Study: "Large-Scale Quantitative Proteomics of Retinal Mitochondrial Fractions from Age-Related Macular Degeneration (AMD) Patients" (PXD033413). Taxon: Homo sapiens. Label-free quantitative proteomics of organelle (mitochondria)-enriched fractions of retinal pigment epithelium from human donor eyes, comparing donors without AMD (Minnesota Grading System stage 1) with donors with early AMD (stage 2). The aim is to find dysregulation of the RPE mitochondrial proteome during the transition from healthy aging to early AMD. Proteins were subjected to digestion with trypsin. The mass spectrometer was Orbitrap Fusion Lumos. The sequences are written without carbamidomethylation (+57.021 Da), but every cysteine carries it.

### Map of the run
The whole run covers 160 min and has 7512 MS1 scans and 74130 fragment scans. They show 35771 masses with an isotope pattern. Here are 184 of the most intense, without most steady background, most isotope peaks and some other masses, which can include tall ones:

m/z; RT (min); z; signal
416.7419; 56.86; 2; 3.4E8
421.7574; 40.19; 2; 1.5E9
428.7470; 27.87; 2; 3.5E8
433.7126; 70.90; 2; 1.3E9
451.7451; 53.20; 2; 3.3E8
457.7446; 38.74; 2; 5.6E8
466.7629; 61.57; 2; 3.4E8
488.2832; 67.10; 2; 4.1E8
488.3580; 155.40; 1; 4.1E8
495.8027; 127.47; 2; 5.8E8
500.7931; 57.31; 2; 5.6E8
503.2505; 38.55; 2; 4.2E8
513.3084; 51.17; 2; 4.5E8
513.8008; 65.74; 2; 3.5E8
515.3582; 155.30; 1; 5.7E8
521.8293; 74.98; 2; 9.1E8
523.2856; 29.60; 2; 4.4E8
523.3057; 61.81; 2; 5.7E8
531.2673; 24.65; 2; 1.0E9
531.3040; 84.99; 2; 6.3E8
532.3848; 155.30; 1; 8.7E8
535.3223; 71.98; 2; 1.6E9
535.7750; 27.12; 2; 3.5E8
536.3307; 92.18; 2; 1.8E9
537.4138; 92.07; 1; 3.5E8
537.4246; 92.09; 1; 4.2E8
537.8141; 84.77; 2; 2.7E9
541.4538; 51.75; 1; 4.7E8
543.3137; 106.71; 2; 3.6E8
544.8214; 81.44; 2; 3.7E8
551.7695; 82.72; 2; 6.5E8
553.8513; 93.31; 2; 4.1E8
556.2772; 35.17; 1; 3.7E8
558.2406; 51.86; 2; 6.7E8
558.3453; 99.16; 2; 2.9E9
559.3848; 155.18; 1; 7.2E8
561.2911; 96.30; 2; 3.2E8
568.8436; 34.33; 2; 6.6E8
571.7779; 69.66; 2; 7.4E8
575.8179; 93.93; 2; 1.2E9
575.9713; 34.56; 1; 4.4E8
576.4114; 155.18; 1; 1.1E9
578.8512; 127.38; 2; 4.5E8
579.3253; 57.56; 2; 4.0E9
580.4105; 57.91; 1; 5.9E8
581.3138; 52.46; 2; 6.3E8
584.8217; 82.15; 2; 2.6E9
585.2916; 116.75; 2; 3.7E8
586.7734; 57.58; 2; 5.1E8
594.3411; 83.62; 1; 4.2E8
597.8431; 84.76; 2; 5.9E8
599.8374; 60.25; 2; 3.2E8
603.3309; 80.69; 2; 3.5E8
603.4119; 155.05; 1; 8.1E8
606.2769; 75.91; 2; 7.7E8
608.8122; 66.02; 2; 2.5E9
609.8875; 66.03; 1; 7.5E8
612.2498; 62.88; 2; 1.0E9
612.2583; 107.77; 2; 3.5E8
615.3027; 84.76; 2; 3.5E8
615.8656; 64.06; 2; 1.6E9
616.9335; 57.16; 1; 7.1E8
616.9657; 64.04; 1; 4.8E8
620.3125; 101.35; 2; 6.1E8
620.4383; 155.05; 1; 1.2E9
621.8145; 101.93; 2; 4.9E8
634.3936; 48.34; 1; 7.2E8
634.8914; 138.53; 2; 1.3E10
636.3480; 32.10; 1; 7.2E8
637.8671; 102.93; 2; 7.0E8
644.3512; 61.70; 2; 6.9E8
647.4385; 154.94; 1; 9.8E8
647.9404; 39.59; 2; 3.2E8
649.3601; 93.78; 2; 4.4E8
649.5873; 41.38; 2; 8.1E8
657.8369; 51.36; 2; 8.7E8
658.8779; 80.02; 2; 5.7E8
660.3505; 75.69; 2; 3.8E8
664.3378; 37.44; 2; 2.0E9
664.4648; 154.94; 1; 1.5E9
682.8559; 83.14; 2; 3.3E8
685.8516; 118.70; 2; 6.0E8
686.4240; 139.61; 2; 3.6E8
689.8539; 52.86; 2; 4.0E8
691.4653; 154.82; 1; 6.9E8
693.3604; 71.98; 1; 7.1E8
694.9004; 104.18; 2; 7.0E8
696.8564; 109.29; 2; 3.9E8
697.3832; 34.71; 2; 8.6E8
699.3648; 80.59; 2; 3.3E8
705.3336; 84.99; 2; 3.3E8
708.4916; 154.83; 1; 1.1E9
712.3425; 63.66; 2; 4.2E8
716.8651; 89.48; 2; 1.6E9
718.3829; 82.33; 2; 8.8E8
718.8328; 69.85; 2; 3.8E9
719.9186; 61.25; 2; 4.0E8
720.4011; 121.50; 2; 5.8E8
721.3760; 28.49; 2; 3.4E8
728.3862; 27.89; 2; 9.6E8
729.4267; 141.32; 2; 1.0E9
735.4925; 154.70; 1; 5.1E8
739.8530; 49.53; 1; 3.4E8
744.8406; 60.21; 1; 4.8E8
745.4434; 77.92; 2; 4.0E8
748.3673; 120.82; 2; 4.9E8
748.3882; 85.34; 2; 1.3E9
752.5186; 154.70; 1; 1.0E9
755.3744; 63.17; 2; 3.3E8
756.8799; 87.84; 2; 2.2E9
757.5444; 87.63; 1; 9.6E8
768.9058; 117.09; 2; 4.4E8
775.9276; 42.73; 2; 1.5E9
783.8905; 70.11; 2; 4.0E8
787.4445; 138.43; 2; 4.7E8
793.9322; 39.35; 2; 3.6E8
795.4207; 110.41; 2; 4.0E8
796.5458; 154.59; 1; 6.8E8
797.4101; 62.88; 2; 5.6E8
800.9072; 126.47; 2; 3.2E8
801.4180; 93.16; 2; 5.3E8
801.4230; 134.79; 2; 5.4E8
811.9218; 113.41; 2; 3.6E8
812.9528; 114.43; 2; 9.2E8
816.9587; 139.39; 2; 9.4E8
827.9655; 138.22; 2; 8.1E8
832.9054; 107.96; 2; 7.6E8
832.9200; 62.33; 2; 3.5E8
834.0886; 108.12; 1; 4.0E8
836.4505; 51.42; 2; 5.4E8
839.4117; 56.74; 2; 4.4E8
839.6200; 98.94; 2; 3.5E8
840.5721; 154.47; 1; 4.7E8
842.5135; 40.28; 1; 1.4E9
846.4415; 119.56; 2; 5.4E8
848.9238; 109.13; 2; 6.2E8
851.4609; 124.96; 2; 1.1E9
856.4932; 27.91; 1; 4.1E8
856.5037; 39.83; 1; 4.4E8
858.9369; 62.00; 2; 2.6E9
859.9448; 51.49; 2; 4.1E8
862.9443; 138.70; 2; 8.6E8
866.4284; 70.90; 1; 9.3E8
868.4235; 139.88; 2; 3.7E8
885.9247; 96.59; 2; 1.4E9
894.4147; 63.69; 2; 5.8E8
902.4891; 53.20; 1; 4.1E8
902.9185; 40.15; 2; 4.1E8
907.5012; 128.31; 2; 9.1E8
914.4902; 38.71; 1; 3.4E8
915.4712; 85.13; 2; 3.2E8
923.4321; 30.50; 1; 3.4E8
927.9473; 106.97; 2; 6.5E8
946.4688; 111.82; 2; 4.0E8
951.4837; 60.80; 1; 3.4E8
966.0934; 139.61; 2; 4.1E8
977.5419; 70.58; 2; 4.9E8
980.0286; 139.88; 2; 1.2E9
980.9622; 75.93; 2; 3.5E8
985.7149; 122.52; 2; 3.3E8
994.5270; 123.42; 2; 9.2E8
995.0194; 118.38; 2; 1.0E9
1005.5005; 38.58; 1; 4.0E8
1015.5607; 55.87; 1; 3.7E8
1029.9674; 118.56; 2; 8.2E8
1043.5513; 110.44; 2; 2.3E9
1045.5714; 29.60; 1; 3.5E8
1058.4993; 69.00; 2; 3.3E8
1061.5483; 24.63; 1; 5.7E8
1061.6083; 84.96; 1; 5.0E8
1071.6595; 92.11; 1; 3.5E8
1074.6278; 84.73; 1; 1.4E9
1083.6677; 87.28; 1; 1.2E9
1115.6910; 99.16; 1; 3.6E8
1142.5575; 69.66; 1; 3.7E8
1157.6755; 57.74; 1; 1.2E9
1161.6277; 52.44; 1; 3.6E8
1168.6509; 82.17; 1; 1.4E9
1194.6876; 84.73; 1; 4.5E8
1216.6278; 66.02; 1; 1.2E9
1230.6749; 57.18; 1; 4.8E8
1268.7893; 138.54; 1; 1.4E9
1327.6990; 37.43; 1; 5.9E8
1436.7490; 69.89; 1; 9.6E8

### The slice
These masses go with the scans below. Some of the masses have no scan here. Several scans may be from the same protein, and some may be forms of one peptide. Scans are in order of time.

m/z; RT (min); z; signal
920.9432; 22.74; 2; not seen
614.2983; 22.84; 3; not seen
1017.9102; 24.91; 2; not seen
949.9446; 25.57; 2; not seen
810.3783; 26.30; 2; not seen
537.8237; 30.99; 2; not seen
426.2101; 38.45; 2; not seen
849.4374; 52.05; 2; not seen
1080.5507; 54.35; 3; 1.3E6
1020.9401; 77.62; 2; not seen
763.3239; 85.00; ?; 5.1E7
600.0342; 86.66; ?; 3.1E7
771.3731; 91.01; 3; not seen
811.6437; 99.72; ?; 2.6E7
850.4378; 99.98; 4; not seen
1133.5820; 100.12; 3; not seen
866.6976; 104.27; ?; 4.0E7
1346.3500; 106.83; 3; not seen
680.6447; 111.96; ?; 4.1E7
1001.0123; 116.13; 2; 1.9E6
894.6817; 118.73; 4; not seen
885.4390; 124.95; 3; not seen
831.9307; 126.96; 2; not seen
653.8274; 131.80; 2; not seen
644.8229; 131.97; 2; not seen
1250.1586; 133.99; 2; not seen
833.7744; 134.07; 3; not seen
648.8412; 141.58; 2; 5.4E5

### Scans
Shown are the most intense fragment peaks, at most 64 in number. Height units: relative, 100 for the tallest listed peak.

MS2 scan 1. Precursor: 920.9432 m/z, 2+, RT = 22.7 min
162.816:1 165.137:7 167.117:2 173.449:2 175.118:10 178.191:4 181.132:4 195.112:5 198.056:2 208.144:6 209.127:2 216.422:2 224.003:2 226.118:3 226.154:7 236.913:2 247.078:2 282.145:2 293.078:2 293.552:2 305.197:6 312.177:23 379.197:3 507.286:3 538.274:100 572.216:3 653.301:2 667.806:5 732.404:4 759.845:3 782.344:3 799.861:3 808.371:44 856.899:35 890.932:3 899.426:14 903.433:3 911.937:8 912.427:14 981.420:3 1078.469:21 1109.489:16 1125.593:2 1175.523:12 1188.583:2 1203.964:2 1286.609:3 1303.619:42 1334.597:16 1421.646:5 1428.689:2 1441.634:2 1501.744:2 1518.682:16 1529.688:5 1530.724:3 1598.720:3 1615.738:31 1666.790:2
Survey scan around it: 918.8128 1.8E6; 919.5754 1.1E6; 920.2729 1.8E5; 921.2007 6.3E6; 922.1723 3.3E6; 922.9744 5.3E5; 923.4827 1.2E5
Peptide matches: {"KPPPSPQPTEEDPEHR": "99%"}
From: Protein OS-9 (OS9, Q13438)
Peak assignments: 167.117 (int PP-CO), 175.118 (y1+), 195.112 (int PP), 208.144 (b2-H2O+), 209.127 (b2-NH3+), 226.118 (int PQ), 226.154 (b2+), 282.145 (int PPS), 305.197 (b3-H2O+), 312.177 (y2+), 379.197 (int PPPS), 507.286 (b5+), 538.274 (y4+), 572.216 (int PTEED), 653.301 (y5+), 667.806 (y11++), 732.404 (b7+), 759.845 (y13++), 782.344 (y6+), 799.861 (y14-NH3++), 808.371 (y14++), 856.899 (y15++), 911.937 (precursor-H2O++), 912.427 (precursor-NH3++), 1109.489 (y9+), 1188.583 (b11+), 1303.619 (b12+), 1334.597 (y11+), 1421.646 (y12+), 1518.682 (y13+), 1598.720 (y14-NH3+), 1615.738 (y14+), 1666.790 (b15+)

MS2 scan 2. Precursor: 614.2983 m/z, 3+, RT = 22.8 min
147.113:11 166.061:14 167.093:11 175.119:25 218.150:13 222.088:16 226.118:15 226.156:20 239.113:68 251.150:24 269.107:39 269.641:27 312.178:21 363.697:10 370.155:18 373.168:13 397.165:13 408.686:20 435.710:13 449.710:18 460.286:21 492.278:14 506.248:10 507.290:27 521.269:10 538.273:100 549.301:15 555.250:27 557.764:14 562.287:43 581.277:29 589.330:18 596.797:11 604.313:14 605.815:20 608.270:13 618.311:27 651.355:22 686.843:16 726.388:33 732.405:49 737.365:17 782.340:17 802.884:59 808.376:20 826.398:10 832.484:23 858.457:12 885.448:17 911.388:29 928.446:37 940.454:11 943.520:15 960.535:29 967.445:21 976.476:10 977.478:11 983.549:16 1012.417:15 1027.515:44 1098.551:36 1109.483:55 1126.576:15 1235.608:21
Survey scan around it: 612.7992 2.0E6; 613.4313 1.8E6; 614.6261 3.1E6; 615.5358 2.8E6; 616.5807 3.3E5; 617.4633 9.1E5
Same neutral mass as scan 1, in a different charge state and at about the same time. The peaks in common include that scan's b5+, b7+, y1+, y2+, y4+, y6+, y9+ and y14++.
Peptide matches: {"KPPPSPQPTEEDPEHR": "98%"}
From: Protein OS-9 (OS9, Q13438)
Peak assignments: 175.119 (y1+), 226.156 (b2+), 269.641 (y4++), 312.178 (y2+), 507.290 (b5+), 521.269 (b10-H2O++), 538.273 (y4+), 555.250 (y9++), 604.313 (int PPPSPQ), 732.405 (b7+), 782.340 (y6+), 808.376 (y14++), 911.388 (y7+), 1012.417 (y8+), 1109.483 (y9+)

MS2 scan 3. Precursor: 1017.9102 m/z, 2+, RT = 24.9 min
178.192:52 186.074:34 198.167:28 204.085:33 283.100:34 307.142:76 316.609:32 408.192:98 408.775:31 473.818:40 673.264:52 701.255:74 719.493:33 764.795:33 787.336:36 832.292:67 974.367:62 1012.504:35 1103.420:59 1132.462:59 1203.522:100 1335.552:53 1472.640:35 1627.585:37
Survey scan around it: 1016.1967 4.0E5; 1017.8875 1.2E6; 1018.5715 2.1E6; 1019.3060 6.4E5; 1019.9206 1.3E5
Peptide matches: {"SDMETHMAAEHCQVTCK": "90%"}
From: TRAF-type zinc finger domain-containing protein 1 (TRAFD1, O14545)
Peak assignments: 307.142 (y2+), 408.192 (y3+), 673.264 (a6+), 701.255 (b6+), 764.795 (b13++), 832.292 (b7+), 974.367 (b9+), 1103.420 (b10+), 1203.522 (y10+)

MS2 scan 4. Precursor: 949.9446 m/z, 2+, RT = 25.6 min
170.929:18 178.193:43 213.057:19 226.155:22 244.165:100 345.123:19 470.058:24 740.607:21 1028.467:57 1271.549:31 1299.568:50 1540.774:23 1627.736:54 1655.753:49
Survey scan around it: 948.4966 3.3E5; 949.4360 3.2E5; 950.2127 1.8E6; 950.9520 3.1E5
Peptide matches: {"STSGPRPGCQPSSPCVPK": "60%"}
From: TRAF-type zinc finger domain-containing protein 1 (TRAFD1, O14545), if the peptide is right
Peak assignments: 226.155 (y2-H2O+), 244.165 (y2+), 345.123 (int SPC), 1028.467 (b10+), 1299.568 (b13+), 1627.736 (a16+), 1655.753 (b16+)

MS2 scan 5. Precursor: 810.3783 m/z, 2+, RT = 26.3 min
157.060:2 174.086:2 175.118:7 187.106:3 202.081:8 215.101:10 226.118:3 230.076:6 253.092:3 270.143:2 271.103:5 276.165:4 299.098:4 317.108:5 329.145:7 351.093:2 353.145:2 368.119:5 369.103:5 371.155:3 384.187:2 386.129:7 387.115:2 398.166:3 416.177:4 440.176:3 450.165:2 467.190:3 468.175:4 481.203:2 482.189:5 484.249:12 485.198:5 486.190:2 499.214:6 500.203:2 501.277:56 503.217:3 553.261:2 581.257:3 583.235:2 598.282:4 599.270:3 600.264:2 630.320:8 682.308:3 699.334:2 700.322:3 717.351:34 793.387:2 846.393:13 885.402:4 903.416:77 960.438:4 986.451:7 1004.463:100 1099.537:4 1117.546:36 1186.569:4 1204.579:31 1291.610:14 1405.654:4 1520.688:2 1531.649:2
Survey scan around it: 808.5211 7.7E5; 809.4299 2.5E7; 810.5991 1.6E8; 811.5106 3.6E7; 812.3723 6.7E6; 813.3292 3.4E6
Peptide matches: {"VDNSSLTGESEPQTR": "99%"}
From: Sodium/potassium-transporting ATPase subunit alpha-1 (ATP1A1, P05023) (or a close relative)
Peak assignments: 174.086 (int NS-CO), 175.118 (y1+), 187.106 (a2+), 202.081 (int NS), 215.101 (b2+), 226.118 (int PQ), 230.076 (int DN), 276.165 (y2+), 299.098 (int DNS-H2O), 317.108 (int DNS), 329.145 (b3+), 398.166 (b4-H2O+), 416.177 (b4+), 484.249 (y4-NH3+), 485.198 (b5-H2O+), 501.277 (y4+), 598.282 (b6-H2O+), 599.270 (b6-NH3+), 630.320 (y5+), 699.334 (b7-H2O+), 846.393 (y7+), 885.402 (b9-H2O+), 986.451 (y9-H2O+), 1004.463 (y9+), 1099.537 (y10-H2O+), 1117.546 (y10+), 1186.569 (y11-H2O+), 1204.579 (y11+), 1291.610 (y12+), 1405.654 (y13+), 1520.688 (y14+)

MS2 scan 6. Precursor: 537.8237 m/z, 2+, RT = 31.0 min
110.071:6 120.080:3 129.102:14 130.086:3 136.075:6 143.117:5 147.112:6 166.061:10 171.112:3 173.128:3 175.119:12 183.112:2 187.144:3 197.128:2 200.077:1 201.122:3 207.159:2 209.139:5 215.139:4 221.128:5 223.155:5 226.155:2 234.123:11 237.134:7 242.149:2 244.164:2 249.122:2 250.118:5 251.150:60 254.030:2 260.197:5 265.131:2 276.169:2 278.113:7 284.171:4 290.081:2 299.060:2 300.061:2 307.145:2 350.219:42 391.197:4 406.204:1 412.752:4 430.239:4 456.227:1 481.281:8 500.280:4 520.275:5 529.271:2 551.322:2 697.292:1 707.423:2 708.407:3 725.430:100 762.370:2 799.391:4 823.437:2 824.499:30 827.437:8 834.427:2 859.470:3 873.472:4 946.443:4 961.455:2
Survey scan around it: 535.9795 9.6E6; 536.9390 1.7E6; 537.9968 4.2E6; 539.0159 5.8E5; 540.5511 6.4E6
Peptide matches: {"IHVPKPLDR": "99%"}
From: Protein O-glucosyltransferase 3 (POGLUT3, Q7Z4H8)
Peak assignments: 110.071 (imm H), 175.119 (y1+), 197.128 (int VP), 209.139 (int HV-CO), 223.155 (a2+), 226.155 (int PK), 237.134 (int HV), 251.150 (b2+), 350.219 (b3+), 412.752 (y7++), 481.281 (y8++), 500.280 (y4+), 707.423 (y6-H2O+), 708.407 (y6-NH3+), 725.430 (y6+), 824.499 (y7+)

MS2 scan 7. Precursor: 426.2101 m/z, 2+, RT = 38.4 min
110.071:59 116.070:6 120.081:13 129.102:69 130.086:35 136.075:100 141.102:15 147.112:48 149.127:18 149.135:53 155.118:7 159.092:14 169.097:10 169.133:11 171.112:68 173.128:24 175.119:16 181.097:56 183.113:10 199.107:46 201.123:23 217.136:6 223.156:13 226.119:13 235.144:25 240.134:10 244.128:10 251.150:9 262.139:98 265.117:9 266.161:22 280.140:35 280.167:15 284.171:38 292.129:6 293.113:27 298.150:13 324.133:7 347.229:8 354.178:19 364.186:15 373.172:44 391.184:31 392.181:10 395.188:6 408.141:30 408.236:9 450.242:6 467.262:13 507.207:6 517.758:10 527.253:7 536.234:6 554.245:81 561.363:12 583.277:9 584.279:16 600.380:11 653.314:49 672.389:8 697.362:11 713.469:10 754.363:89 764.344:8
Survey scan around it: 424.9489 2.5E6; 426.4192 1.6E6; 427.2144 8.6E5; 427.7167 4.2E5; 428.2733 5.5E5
Peptide matches: {"PTVYEDK": "99%"}
From: Endoplasmic reticulum-Golgi intermediate compartment protein 1 (ERGIC1, Q969X5)
Peak assignments: 129.102 (y1-H2O+), 130.086 (y1-NH3+), 136.075 (imm Y), 147.112 (y1+), 171.112 (a2+), 173.128 (int TV-CO), 181.097 (b2-H2O+), 183.113 (int TV-H2O), 199.107 (b2+), 201.123 (int TV), 244.128 (y2-H2O+), 262.139 (y2+), 265.117 (int YE-CO), 280.167 (b3-H2O+), 293.113 (int YE), 364.186 (int TVY), 373.172 (y3-H2O+), 391.184 (y3+), 392.181 (int VYE), 408.141 (int YED), 507.207 (int VYED), 536.234 (y4-H2O+), 554.245 (y4+), 653.314 (y5+), 754.363 (y6+)

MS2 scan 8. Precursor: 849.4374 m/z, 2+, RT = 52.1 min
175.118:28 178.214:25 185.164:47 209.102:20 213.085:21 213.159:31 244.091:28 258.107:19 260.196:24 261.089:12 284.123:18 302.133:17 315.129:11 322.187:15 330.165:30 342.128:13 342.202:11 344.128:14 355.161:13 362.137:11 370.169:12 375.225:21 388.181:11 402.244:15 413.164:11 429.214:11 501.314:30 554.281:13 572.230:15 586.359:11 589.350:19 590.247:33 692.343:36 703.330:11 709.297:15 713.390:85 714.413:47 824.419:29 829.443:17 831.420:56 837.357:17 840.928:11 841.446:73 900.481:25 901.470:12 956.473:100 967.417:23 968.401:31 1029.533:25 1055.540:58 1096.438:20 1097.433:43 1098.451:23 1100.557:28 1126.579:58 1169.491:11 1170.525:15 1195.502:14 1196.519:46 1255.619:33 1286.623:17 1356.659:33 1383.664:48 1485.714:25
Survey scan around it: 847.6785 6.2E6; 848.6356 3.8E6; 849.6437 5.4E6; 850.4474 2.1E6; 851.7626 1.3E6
Peptide matches: {"VLETEAVDQPDVVQR": "99%"}
From: Brefeldin A-inhibited guanine nucleotide-exchange protein 3 (ARFGEF3, Q5TH69)
Peak assignments: 175.118 (y1+), 185.164 (a2+), 213.085 (int PD), 213.159 (b2+), 284.123 (int TEA-H2O), 302.133 (int TEA), 342.202 (b3+), 402.244 (y3+), 501.314 (y4+), 554.281 (b5-H2O+), 713.390 (y6+), 824.419 (y7-NH3+), 840.928 (precursor-NH3++), 841.446 (y7+), 956.473 (y8+), 1055.540 (y9+), 1126.579 (y10+), 1255.619 (y11+), 1356.659 (y12+), 1485.714 (y13+)
Probably mixed in: AGDAPGEAEADGAGLQLR, charge 2, m/z 849.41; its peaks: 244.091 (b3+), 315.129 (b4+), 829.443 (y8+), 900.481 (y9+), 1029.533 (y10+), 1100.557 (y11+), 1286.623 (y13+)

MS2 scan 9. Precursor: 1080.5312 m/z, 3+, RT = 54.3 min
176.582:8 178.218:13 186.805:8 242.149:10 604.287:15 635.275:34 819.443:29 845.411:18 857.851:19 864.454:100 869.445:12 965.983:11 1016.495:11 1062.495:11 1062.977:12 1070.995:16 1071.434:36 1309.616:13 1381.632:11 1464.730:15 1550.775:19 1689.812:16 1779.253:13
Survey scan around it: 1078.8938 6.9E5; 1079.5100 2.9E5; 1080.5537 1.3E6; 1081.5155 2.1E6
Peptide matches: {"LQQQASGRPPMDLQPQSSDEQVPLHEAPR": "60%"}
From: AP-5 complex subunit sigma-1 (AP5S1, Q9NUS5), if the peptide is right
Peak assignments: 242.149 (b2+), 819.443 (y7+), 845.411 (y15++), 869.445 (b8+), 965.983 (y17++), 1309.616 (b12+), 1550.775 (b14+), 1689.812 (y15+)

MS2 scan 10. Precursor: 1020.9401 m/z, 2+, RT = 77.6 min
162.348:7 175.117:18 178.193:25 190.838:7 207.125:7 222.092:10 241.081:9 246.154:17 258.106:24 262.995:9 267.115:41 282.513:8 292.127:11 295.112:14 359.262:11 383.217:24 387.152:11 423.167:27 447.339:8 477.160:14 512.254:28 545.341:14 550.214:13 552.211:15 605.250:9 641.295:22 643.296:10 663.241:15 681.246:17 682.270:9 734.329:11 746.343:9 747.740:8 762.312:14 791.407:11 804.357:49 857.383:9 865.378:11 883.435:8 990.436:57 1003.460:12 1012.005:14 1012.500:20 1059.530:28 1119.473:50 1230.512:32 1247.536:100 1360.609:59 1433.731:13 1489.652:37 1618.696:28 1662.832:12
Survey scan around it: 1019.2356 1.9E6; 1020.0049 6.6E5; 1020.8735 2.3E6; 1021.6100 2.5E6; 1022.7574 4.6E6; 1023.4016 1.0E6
Peptide matches: {"MYQEEIQEWYEEHAR": "99%"}
From: Two pore channel protein 1 (TPCN1, Q9ULQ1)
Peak assignments: 175.117 (y1+), 246.154 (y2+), 258.106 (int QE), 267.115 (a2+), 292.127 (int YQ), 295.112 (b2+), 383.217 (y3+), 423.167 (b3+), 512.254 (y4+), 550.214 (int YQEE), 552.211 (b4+), 641.295 (y5+), 663.241 (b5-H2O+), 681.246 (b5+), 804.357 (y6+), 865.378 (y13-NH3++), 990.436 (y7+), 1119.473 (y8+), 1230.512 (y9-NH3+), 1247.536 (y9+), 1360.609 (y10+), 1489.652 (y11+), 1618.696 (y12+)

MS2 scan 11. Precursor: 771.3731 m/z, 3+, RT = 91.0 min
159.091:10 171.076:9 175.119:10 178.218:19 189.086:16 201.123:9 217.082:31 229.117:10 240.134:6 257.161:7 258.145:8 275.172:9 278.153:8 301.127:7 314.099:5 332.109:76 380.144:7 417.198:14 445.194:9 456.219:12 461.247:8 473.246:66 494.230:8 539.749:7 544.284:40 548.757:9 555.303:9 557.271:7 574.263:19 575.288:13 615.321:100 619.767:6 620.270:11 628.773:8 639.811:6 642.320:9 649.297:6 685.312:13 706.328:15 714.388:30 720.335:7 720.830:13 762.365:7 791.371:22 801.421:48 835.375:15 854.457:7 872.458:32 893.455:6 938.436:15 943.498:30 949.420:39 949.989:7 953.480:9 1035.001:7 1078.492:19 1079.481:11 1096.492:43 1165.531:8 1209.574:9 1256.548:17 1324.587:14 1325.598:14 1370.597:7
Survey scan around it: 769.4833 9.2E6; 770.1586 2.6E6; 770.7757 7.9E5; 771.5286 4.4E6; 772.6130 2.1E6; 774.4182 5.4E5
Peptide matches: {"DPDIHAAAFGTCLAASVAAPGSGR": "99%"}
From: Plexin-B2 (PLXNB2, O15031)
Peak assignments: 175.119 (y1+), 201.123 (int DI-CO), 229.117 (int DI), 240.134 (int AAP), 258.145 (int ASV), 456.219 (y5-NH3+), 473.246 (y5+), 539.749 (b11-H2O++), 544.284 (y6+), 548.757 (b11++), 615.321 (y7+), 619.767 (b12-H2O++), 628.773 (b12++), 649.297 (b6+), 685.312 (b13++), 714.388 (y8+), 720.335 (b7+), 720.830 (b14++), 791.371 (b8+), 801.421 (y9+), 854.457 (y10-H2O+), 872.458 (y10+), 938.436 (b9+), 943.498 (y11+), 1078.492 (b11-H2O+), 1256.548 (b12+)
Probably mixed in: SEDLFNEMNWQK, charge 2, m/z 770.84; its peaks: 217.082 (b2+), 275.172 (y2+), 332.109 (b3+), 445.194 (b4+), 461.247 (y3+), 835.375 (y6+), 949.420 (y7+), 1096.492 (y8+), 1209.574 (y9+)

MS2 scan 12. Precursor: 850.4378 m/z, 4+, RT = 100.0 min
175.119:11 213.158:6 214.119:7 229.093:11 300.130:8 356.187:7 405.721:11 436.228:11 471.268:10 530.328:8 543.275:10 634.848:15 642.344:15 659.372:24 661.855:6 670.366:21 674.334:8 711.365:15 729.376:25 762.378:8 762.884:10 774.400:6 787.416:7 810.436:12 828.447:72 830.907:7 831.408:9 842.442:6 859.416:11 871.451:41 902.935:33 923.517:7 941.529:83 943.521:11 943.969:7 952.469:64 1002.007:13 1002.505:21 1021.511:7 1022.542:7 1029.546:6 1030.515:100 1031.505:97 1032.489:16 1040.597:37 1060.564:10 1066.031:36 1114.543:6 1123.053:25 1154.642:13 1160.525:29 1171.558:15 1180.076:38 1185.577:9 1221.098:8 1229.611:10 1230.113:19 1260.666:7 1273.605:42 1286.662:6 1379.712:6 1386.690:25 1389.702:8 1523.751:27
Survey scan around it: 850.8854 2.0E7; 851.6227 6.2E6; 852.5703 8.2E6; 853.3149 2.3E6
Peptide matches: {"KEVGEVSVLVNNAGVVSGHHLLECPDELIER": "99%"}
From: Retinol dehydrogenase 10 (RDH10, Q8IZV5)
Peak assignments: 175.119 (y1+), 213.158 (int VL), 214.119 (int VN), 229.093 (int NN), 300.130 (int NNA), 356.187 (b7-H2O++), 405.721 (b8-H2O++), 436.228 (y7++), 471.268 (b9++), 530.328 (y4+), 543.275 (b5+), 634.848 (b12++), 642.344 (b6+), 659.372 (y5+), 661.855 (b13-NH3++), 670.366 (b13++), 711.365 (b7-H2O+), 729.376 (b7+), 762.378 (y12++), 762.884 (y12++ isotope), 774.400 (y6+), 810.436 (b8-H2O+), 828.447 (b8+), 830.907 (y13++), 831.408 (y13++ isotope), 859.416 (y14++), 871.451 (y7+), 902.935 (y15++), 923.517 (b9-H2O+), 941.529 (b9+), 952.469 (y16++), 1002.007 (y17++), 1002.505 (y17++ isotope), 1021.511 (y18-H2O++), 1030.515 (y18++), 1040.597 (b10+), 1066.031 (y19++), 1114.543 (y20-NH3++), 1123.053 (y20++), 1154.642 (b11+), 1160.525 (y9+), 1171.558 (y21-NH3++), 1180.076 (y21++), 1221.098 (y22-NH3++), 1229.611 (y22++), 1230.113 (y22++ isotope), 1273.605 (y10+), 1379.712 (b14-NH3+), 1386.690 (y11+), 1523.751 (y12+)

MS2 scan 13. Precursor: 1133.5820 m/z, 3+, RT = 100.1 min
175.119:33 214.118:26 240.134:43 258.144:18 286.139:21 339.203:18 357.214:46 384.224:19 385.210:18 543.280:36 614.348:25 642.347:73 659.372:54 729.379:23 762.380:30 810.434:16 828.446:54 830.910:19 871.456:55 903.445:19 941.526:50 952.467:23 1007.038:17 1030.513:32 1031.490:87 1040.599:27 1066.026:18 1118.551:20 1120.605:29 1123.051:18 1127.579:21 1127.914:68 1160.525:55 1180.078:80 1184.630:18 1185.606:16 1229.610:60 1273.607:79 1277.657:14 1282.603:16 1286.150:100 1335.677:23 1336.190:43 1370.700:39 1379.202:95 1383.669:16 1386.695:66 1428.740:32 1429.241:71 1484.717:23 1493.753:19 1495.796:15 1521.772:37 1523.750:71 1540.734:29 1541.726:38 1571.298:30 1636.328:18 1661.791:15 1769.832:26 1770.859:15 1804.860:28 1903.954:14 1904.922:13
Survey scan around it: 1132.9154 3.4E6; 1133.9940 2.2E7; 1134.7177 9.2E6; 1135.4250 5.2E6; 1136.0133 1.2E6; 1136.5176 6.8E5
Same neutral mass as scan 12, in a different charge state and at about the same time. The peaks in common include scan 12's y12++, y13++, y16++, y18++, y19++, y20++, y21++ and y22++.
Peptide matches: {"KEVGEVSVLVNNAGVVSGHHLLECPDELIER": "98%"}
From: Retinol dehydrogenase 10 (RDH10, Q8IZV5)
Peak assignments: 175.119 (y1+), 214.118 (int VN), 240.134 (b2-H2O+), 258.144 (b2+), 286.139 (int EVG), 339.203 (b3-H2O+), 357.214 (b3+), 385.210 (int VGEV), 543.280 (b5+), 614.348 (a6+), 642.347 (b6+), 659.372 (y5+), 729.379 (b7+), 762.380 (y12++), 810.434 (b8-H2O+), 828.446 (b8+), 830.910 (y13++), 871.456 (y7+), 941.526 (b9+), 952.467 (y16++), 1007.038 (b20++), 1030.513 (y18++), 1031.490 (y8+), 1040.599 (b10+), 1066.026 (y19++), 1123.051 (y20++), 1127.579 (precursor-H2O+++), 1127.914 (precursor-NH3+++), 1160.525 (y9+), 1180.078 (y21++), 1184.630 (b23++), 1229.610 (y22++), 1273.607 (y10+), 1286.150 (y23++), 1335.677 (y24++), 1336.190 (y24++ isotope), 1370.700 (b26++), 1379.202 (y25++), 1386.695 (y11+), 1428.740 (y26++), 1429.241 (y26++ isotope), 1495.796 (b15+), 1521.772 (y28++), 1523.750 (y12+), 1571.298 (y29++), 1804.860 (y15+), 1903.954 (y16+)

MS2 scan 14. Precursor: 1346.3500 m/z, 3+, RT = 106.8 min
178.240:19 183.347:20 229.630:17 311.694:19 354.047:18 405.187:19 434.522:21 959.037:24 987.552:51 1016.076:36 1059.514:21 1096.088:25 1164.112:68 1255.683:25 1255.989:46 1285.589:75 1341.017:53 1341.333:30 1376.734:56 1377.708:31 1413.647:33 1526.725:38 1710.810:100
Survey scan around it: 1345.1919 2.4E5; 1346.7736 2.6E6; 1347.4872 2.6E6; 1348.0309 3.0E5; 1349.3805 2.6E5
Peptide matches: {"LCPHPLLRPPPSAAPQAILCHPSLQPEEYMAYVQR": "60%"}
From: Protein OS-9 (OS9, Q13438), if the peptide is right
Peak assignments: 959.037 (b18++), 987.552 (b8+), 1059.514 (y8+), 1164.112 (b21++), 1285.589 (y10+), 1376.734 (b25++), 1413.647 (y11+), 1526.725 (y12+), 1710.810 (y14+)

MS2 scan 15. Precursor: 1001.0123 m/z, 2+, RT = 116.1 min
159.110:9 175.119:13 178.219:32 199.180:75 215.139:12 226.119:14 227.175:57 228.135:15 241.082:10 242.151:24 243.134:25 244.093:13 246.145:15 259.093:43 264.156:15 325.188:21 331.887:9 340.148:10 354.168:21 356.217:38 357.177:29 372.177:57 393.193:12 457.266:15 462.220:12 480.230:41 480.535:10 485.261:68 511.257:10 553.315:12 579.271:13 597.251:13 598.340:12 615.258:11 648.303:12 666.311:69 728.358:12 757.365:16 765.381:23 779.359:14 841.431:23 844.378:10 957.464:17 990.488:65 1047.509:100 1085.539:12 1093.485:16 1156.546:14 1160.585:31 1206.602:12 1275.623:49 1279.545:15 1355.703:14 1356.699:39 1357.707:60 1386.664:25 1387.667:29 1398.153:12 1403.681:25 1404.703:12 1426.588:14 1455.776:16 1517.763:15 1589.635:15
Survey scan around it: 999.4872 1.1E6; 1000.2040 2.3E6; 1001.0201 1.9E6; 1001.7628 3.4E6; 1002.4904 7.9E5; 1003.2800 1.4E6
Peptide matches: no peptide assigned

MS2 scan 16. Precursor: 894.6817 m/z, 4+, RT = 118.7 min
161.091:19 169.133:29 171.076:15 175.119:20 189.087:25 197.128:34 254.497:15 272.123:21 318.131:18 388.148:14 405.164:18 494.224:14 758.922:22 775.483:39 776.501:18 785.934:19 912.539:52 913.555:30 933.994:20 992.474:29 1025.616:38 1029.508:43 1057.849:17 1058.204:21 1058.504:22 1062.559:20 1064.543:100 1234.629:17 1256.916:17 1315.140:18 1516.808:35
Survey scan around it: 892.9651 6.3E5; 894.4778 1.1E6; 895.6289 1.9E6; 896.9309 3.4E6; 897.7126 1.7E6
Peptide matches: {"STTDPVMSQCACLEEVHLPNIKPGEGLGMYIK as its M+1 isotope": "60%"}
From: Connector enhancer of kinase suppressor of ras 3 (CNKSR3, Q6P9H4) (or a close relative), if the peptide is right
Peak assignments: 161.091 (a2+), 171.076 (b2-H2O+), 189.087 (b2+), 272.123 (b3-H2O+), 318.131 (int TTD), 405.164 (b4+), 758.922 (y14++), 1062.559 (y19++), 1064.543 (y10+), 1234.629 (y22++), 1516.808 (y14+)

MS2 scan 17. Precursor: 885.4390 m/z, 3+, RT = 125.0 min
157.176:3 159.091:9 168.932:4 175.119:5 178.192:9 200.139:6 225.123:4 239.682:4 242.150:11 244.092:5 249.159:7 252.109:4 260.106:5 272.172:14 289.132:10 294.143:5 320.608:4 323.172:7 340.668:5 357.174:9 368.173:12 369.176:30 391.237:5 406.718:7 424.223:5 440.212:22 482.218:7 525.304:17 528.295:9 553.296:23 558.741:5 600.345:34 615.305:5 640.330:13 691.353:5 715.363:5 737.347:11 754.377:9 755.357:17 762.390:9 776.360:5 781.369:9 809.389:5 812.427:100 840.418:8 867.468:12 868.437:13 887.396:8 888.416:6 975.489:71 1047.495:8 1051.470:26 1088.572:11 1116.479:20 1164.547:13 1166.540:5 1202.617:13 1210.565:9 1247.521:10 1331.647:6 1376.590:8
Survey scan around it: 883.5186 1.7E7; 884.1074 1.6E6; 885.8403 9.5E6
Peptide matches: {"LQCKPFSWYLENIYPDSQIPR": "99%"}
From: Polypeptide N-acetylgalactosaminyltransferase 1 (GALNT1, Q10472)
Peak assignments: 159.091 (imm W), 175.119 (y1+), 225.123 (b2-NH3+), 242.150 (b2+), 244.092 (int EN), 272.172 (y2+), 289.132 (int CK), 357.174 (int LEN), 406.718 (y7++), 600.345 (y5+), 812.427 (y7+), 840.418 (b13++), 975.489 (y8+), 1088.572 (y9+), 1202.617 (y10+), 1210.565 (b9+), 1331.647 (y11+)
Probably mixed in: MVHNGIEYGDMQLICEAYHLMK, charge 3, m/z 884.74; its peaks: 368.173 (b3+), 391.237 (y3+), 482.218 (b4+), 528.295 (y4+), 781.369 (b7+), 1051.470 (y8+), 1116.479 (b10+), 1164.547 (y9+), 1247.521 (b11+)

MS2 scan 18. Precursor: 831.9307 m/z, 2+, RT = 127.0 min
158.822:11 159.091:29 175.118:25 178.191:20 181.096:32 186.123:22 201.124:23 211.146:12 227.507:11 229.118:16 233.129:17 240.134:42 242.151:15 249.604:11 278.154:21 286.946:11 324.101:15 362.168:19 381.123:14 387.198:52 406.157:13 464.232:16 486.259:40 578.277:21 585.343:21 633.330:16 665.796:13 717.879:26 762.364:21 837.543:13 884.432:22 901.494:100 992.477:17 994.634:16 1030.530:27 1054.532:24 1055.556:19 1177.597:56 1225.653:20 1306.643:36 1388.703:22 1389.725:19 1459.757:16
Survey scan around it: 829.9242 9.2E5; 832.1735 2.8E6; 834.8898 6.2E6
Peptide matches: {"VEKEFEPLLNWMK": "99%"}
From: Endoplasmin (HSP90B1, P14625)
Peak assignments: 159.091 (imm W), 201.124 (a2+), 229.118 (b2+), 278.154 (y2+), 406.157 (int EFE), 464.232 (y3+), 486.259 (b4+), 578.277 (y4+), 633.330 (b5+), 717.879 (y11++), 762.364 (b6+), 901.494 (y7+), 1030.530 (y8+), 1177.597 (y9+), 1306.643 (y10+)

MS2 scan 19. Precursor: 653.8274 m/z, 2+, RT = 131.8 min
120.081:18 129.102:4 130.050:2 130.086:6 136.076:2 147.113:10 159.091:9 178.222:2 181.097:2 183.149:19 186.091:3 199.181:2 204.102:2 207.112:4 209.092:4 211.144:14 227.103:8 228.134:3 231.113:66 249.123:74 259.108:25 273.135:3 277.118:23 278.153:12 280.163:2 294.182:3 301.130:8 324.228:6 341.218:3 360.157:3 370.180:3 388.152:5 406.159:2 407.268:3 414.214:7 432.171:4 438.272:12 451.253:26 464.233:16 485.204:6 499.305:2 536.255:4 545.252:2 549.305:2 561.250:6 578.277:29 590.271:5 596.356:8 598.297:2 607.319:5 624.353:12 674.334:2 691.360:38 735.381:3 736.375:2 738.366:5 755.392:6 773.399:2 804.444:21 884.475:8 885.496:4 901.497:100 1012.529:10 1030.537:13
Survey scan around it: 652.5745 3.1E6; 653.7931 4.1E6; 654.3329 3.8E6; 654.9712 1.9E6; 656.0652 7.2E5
Compared with scan 18, the neutral mass is about 356.21 Da lighter. Shared peaks include that scan's y2+, y3+, y4+, y7+ and y8+. Moved by the same mass: scan 18's b5+ to 277.118 (b2+ here), b6+ to 406.159 (b3+ here).
Peptide matches: {"EFEPLLNWMK": "99%"}
From: Endoplasmin (HSP90B1, P14625)
Peak assignments: 120.081 (imm F), 129.102 (y1-H2O+), 130.086 (y1-NH3+), 147.113 (y1+), 159.091 (imm W), 183.149 (int PL-CO), 209.092 (int EP-H2O), 211.144 (int PL), 227.103 (int EP), 228.134 (int LN), 249.123 (a2+), 259.108 (b2-H2O+), 273.135 (int NW-CO), 277.118 (b2+), 278.153 (y2+), 301.130 (int NW), 324.228 (int PLL), 341.218 (int LLN), 388.152 (b3-H2O+), 406.159 (b3+), 414.214 (int LNW), 432.171 (int NWM), 438.272 (int PLLN), 451.253 (y7++), 464.233 (y3+), 485.204 (b4-H2O+), 545.252 (int LNWM), 561.250 (y4-NH3+), 578.277 (y4+), 624.353 (int PLLNW), 674.334 (y5-NH3+), 691.360 (y5+), 755.392 (int PLLNWM), 804.444 (y6+), 884.475 (y7-NH3+), 901.497 (y7+), 1012.529 (y8-H2O+), 1030.537 (y8+)

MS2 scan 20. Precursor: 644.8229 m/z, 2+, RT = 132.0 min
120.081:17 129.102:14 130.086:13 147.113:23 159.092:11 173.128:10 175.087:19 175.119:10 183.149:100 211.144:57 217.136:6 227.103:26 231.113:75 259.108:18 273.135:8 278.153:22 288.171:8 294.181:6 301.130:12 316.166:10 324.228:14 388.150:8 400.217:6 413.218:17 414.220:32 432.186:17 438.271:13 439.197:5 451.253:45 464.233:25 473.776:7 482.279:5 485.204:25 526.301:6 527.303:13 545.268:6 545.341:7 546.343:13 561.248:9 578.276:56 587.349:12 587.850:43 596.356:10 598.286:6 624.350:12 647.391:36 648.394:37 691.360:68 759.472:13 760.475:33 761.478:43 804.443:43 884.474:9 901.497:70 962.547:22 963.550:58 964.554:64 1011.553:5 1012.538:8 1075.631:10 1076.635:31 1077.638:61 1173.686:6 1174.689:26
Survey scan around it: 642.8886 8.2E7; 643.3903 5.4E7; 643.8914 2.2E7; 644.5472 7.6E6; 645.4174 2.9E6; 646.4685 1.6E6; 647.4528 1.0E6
Peptide matches: {"E(-h2o)FEPLLNWMK": "45%", "EFE(-h2o)PLLNWMK": "45%"}
The fragments leave the site open.
From: Endoplasmin (HSP90B1, P14625)
Peak assignments, taking the likeliest candidate: 120.081 (imm F), 129.102 (y1-H2O+), 130.086 (y1-NH3+), 147.113 (y1+), 159.092 (imm W), 231.113 (a2+), 259.108 (b2+), 278.153 (y2+), 324.228 (int PLL), 388.150 (b3+), 438.271 (int PLLN), 451.253 (y7++), 464.233 (y3+), 485.204 (b4+), 561.248 (y4-NH3+), 578.276 (y4+), 598.286 (b5+), 624.350 (int PLLNW), 691.360 (y5+), 804.443 (y6+), 884.474 (y7-NH3+), 901.497 (y7+), 1012.538 (y8-H2O+)

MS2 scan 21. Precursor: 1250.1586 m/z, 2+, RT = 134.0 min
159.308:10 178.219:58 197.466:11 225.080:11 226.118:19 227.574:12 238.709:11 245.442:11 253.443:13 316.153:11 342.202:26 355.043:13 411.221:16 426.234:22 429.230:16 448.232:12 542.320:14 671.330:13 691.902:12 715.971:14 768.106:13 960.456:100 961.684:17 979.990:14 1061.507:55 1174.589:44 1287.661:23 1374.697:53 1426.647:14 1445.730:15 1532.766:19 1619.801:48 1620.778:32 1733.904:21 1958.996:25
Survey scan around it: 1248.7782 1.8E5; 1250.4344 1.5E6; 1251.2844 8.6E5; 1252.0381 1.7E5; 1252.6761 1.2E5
Peptide matches: {"LDIISPQLSSASLLTPQSAECLR": "95%"}
From: Thyroid receptor-interacting protein 11 (TRIP11, Q15643)
Peak assignments: 226.118 (int PQ), 342.202 (b3+), 426.234 (int ISPQ), 429.230 (int DIIS), 448.232 (y3+), 542.320 (b5+), 960.456 (y8+), 1061.507 (y9+), 1174.589 (y10+), 1287.661 (y11+), 1374.697 (y12+), 1445.730 (y13+), 1532.766 (y14+), 1619.801 (y15+)

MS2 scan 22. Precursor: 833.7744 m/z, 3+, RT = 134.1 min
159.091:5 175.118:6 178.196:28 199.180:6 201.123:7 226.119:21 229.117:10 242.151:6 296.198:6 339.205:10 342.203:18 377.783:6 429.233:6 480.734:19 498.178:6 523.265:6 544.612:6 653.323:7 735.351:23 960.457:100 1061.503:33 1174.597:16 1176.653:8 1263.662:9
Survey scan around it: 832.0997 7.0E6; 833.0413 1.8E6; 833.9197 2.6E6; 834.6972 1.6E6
The same neutral mass as scan 21, at another charge and at about the same time. Shared peaks include that scan's b3+, y8+, y9+ and y10+.
Peptide matches: {"LDIISPQLSSASLLTPQSAECLR": "90%"}
From: Thyroid receptor-interacting protein 11 (TRIP11, Q15643)
Peak assignments: 175.118 (y1+), 201.123 (a2+), 226.119 (int PQ), 229.117 (b2+), 242.151 (int QL), 339.205 (int PQL), 342.203 (b3+), 429.233 (int DIIS), 480.734 (y8++), 735.351 (y6+), 960.457 (y8+), 1061.503 (y9+), 1174.597 (y10+)

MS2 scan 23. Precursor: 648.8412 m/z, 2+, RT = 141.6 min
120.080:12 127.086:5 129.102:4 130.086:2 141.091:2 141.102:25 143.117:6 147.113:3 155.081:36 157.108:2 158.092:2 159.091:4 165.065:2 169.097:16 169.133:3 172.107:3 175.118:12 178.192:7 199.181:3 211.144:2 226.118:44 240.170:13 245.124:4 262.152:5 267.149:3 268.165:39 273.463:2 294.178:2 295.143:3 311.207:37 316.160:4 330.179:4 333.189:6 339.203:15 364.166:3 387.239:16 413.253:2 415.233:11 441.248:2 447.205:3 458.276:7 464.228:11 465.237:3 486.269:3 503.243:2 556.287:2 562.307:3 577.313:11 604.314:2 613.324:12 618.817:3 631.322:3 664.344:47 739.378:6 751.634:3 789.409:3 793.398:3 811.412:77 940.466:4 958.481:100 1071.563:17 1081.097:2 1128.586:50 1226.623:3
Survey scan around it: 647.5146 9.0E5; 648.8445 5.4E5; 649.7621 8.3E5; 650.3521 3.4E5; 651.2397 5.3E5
Peptide matches: {"APGLFFSLMASR": "99%"}
From: Dehydrogenase/reductase SDR family member 7B (DHRS7B, Q6IAN0)
Peak assignments: 120.080 (imm F), 127.086 (int PG-CO), 141.102 (a2+), 155.081 (int PG), 157.108 (y1-H2O+), 158.092 (y1-NH3+), 169.097 (b2+), 175.118 (y1+), 226.118 (b3+), 245.124 (y2-NH3+), 262.152 (y2+), 267.149 (int FF-CO), 268.165 (int PGL), 295.143 (int FF), 311.207 (a4+), 316.160 (y3-NH3+), 333.189 (y3+), 339.203 (b4+), 415.233 (int PGLF), 447.205 (y4-NH3+), 458.276 (a5+), 464.228 (y4+), 486.269 (b5+), 556.287 (y10-NH3++), 577.313 (y5+), 604.314 (y11-H2O++), 613.324 (y11++), 664.344 (y6+), 793.398 (y7-H2O+), 811.412 (y7+), 940.466 (y8-H2O+), 958.481 (y8+), 1071.563 (y9+), 1128.586 (y10+)

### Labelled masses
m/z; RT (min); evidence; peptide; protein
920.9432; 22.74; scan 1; KPPPSPQPTEEDPEHR; OS9
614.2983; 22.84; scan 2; KPPPSPQPTEEDPEHR; OS9
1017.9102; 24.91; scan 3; SDMETHMAAEHCQVTCK; TRAFD1
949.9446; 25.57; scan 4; STSGPRPGCQPSSPCVPK (uncertain); TRAFD1, if the peptide is right
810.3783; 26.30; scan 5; VDNSSLTGESEPQTR; ATP1A1 (or a close relative)
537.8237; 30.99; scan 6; IHVPKPLDR; POGLUT3
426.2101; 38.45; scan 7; PTVYEDK; ERGIC1
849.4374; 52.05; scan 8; VLETEAVDQPDVVQR; ARFGEF3
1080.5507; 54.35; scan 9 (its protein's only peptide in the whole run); LQQQASGRPPMDLQPQSSDEQVPLHEAPR (uncertain); AP5S1, if the peptide is right (rests on one peptide)
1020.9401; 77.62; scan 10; MYQEEIQEWYEEHAR; TPCN1
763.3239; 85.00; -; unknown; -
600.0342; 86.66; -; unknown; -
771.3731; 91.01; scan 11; DPDIHAAAFGTCLAASVAAPGSGR; PLXNB2
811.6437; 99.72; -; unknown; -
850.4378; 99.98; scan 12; KEVGEVSVLVNNAGVVSGHHLLECPDELIER; RDH10
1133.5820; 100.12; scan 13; KEVGEVSVLVNNAGVVSGHHLLECPDELIER; RDH10
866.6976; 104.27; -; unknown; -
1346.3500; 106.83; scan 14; LCPHPLLRPPPSAAPQAILCHPSLQPEEYMAYVQR (uncertain); OS9, if the peptide is right
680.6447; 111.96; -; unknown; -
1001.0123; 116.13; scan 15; unknown; -
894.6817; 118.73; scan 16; STTDPVMSQCACLEEVHLPNIKPGEGLGMYIK as its M+1 isotope (uncertain); CNKSR3 (or a close relative), if the peptide is right
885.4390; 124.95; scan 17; LQCKPFSWYLENIYPDSQIPR; GALNT1
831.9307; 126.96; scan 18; VEKEFEPLLNWMK; HSP90B1
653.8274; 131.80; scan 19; EFEPLLNWMK; HSP90B1
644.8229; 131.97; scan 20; E(-h2o)FEPLLNWMK (site uncertain); HSP90B1
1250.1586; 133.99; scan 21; LDIISPQLSSASLLTPQSAECLR; TRIP11
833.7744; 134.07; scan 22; LDIISPQLSSASLLTPQSAECLR; TRIP11
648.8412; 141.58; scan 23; APGLFFSLMASR; DHRS7B

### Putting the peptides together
- Scans 18, 19 and 20: 2 peptides of Endoplasmin (HSP90B1, P14625). These scans cover residues 611-623 of its 803 residues.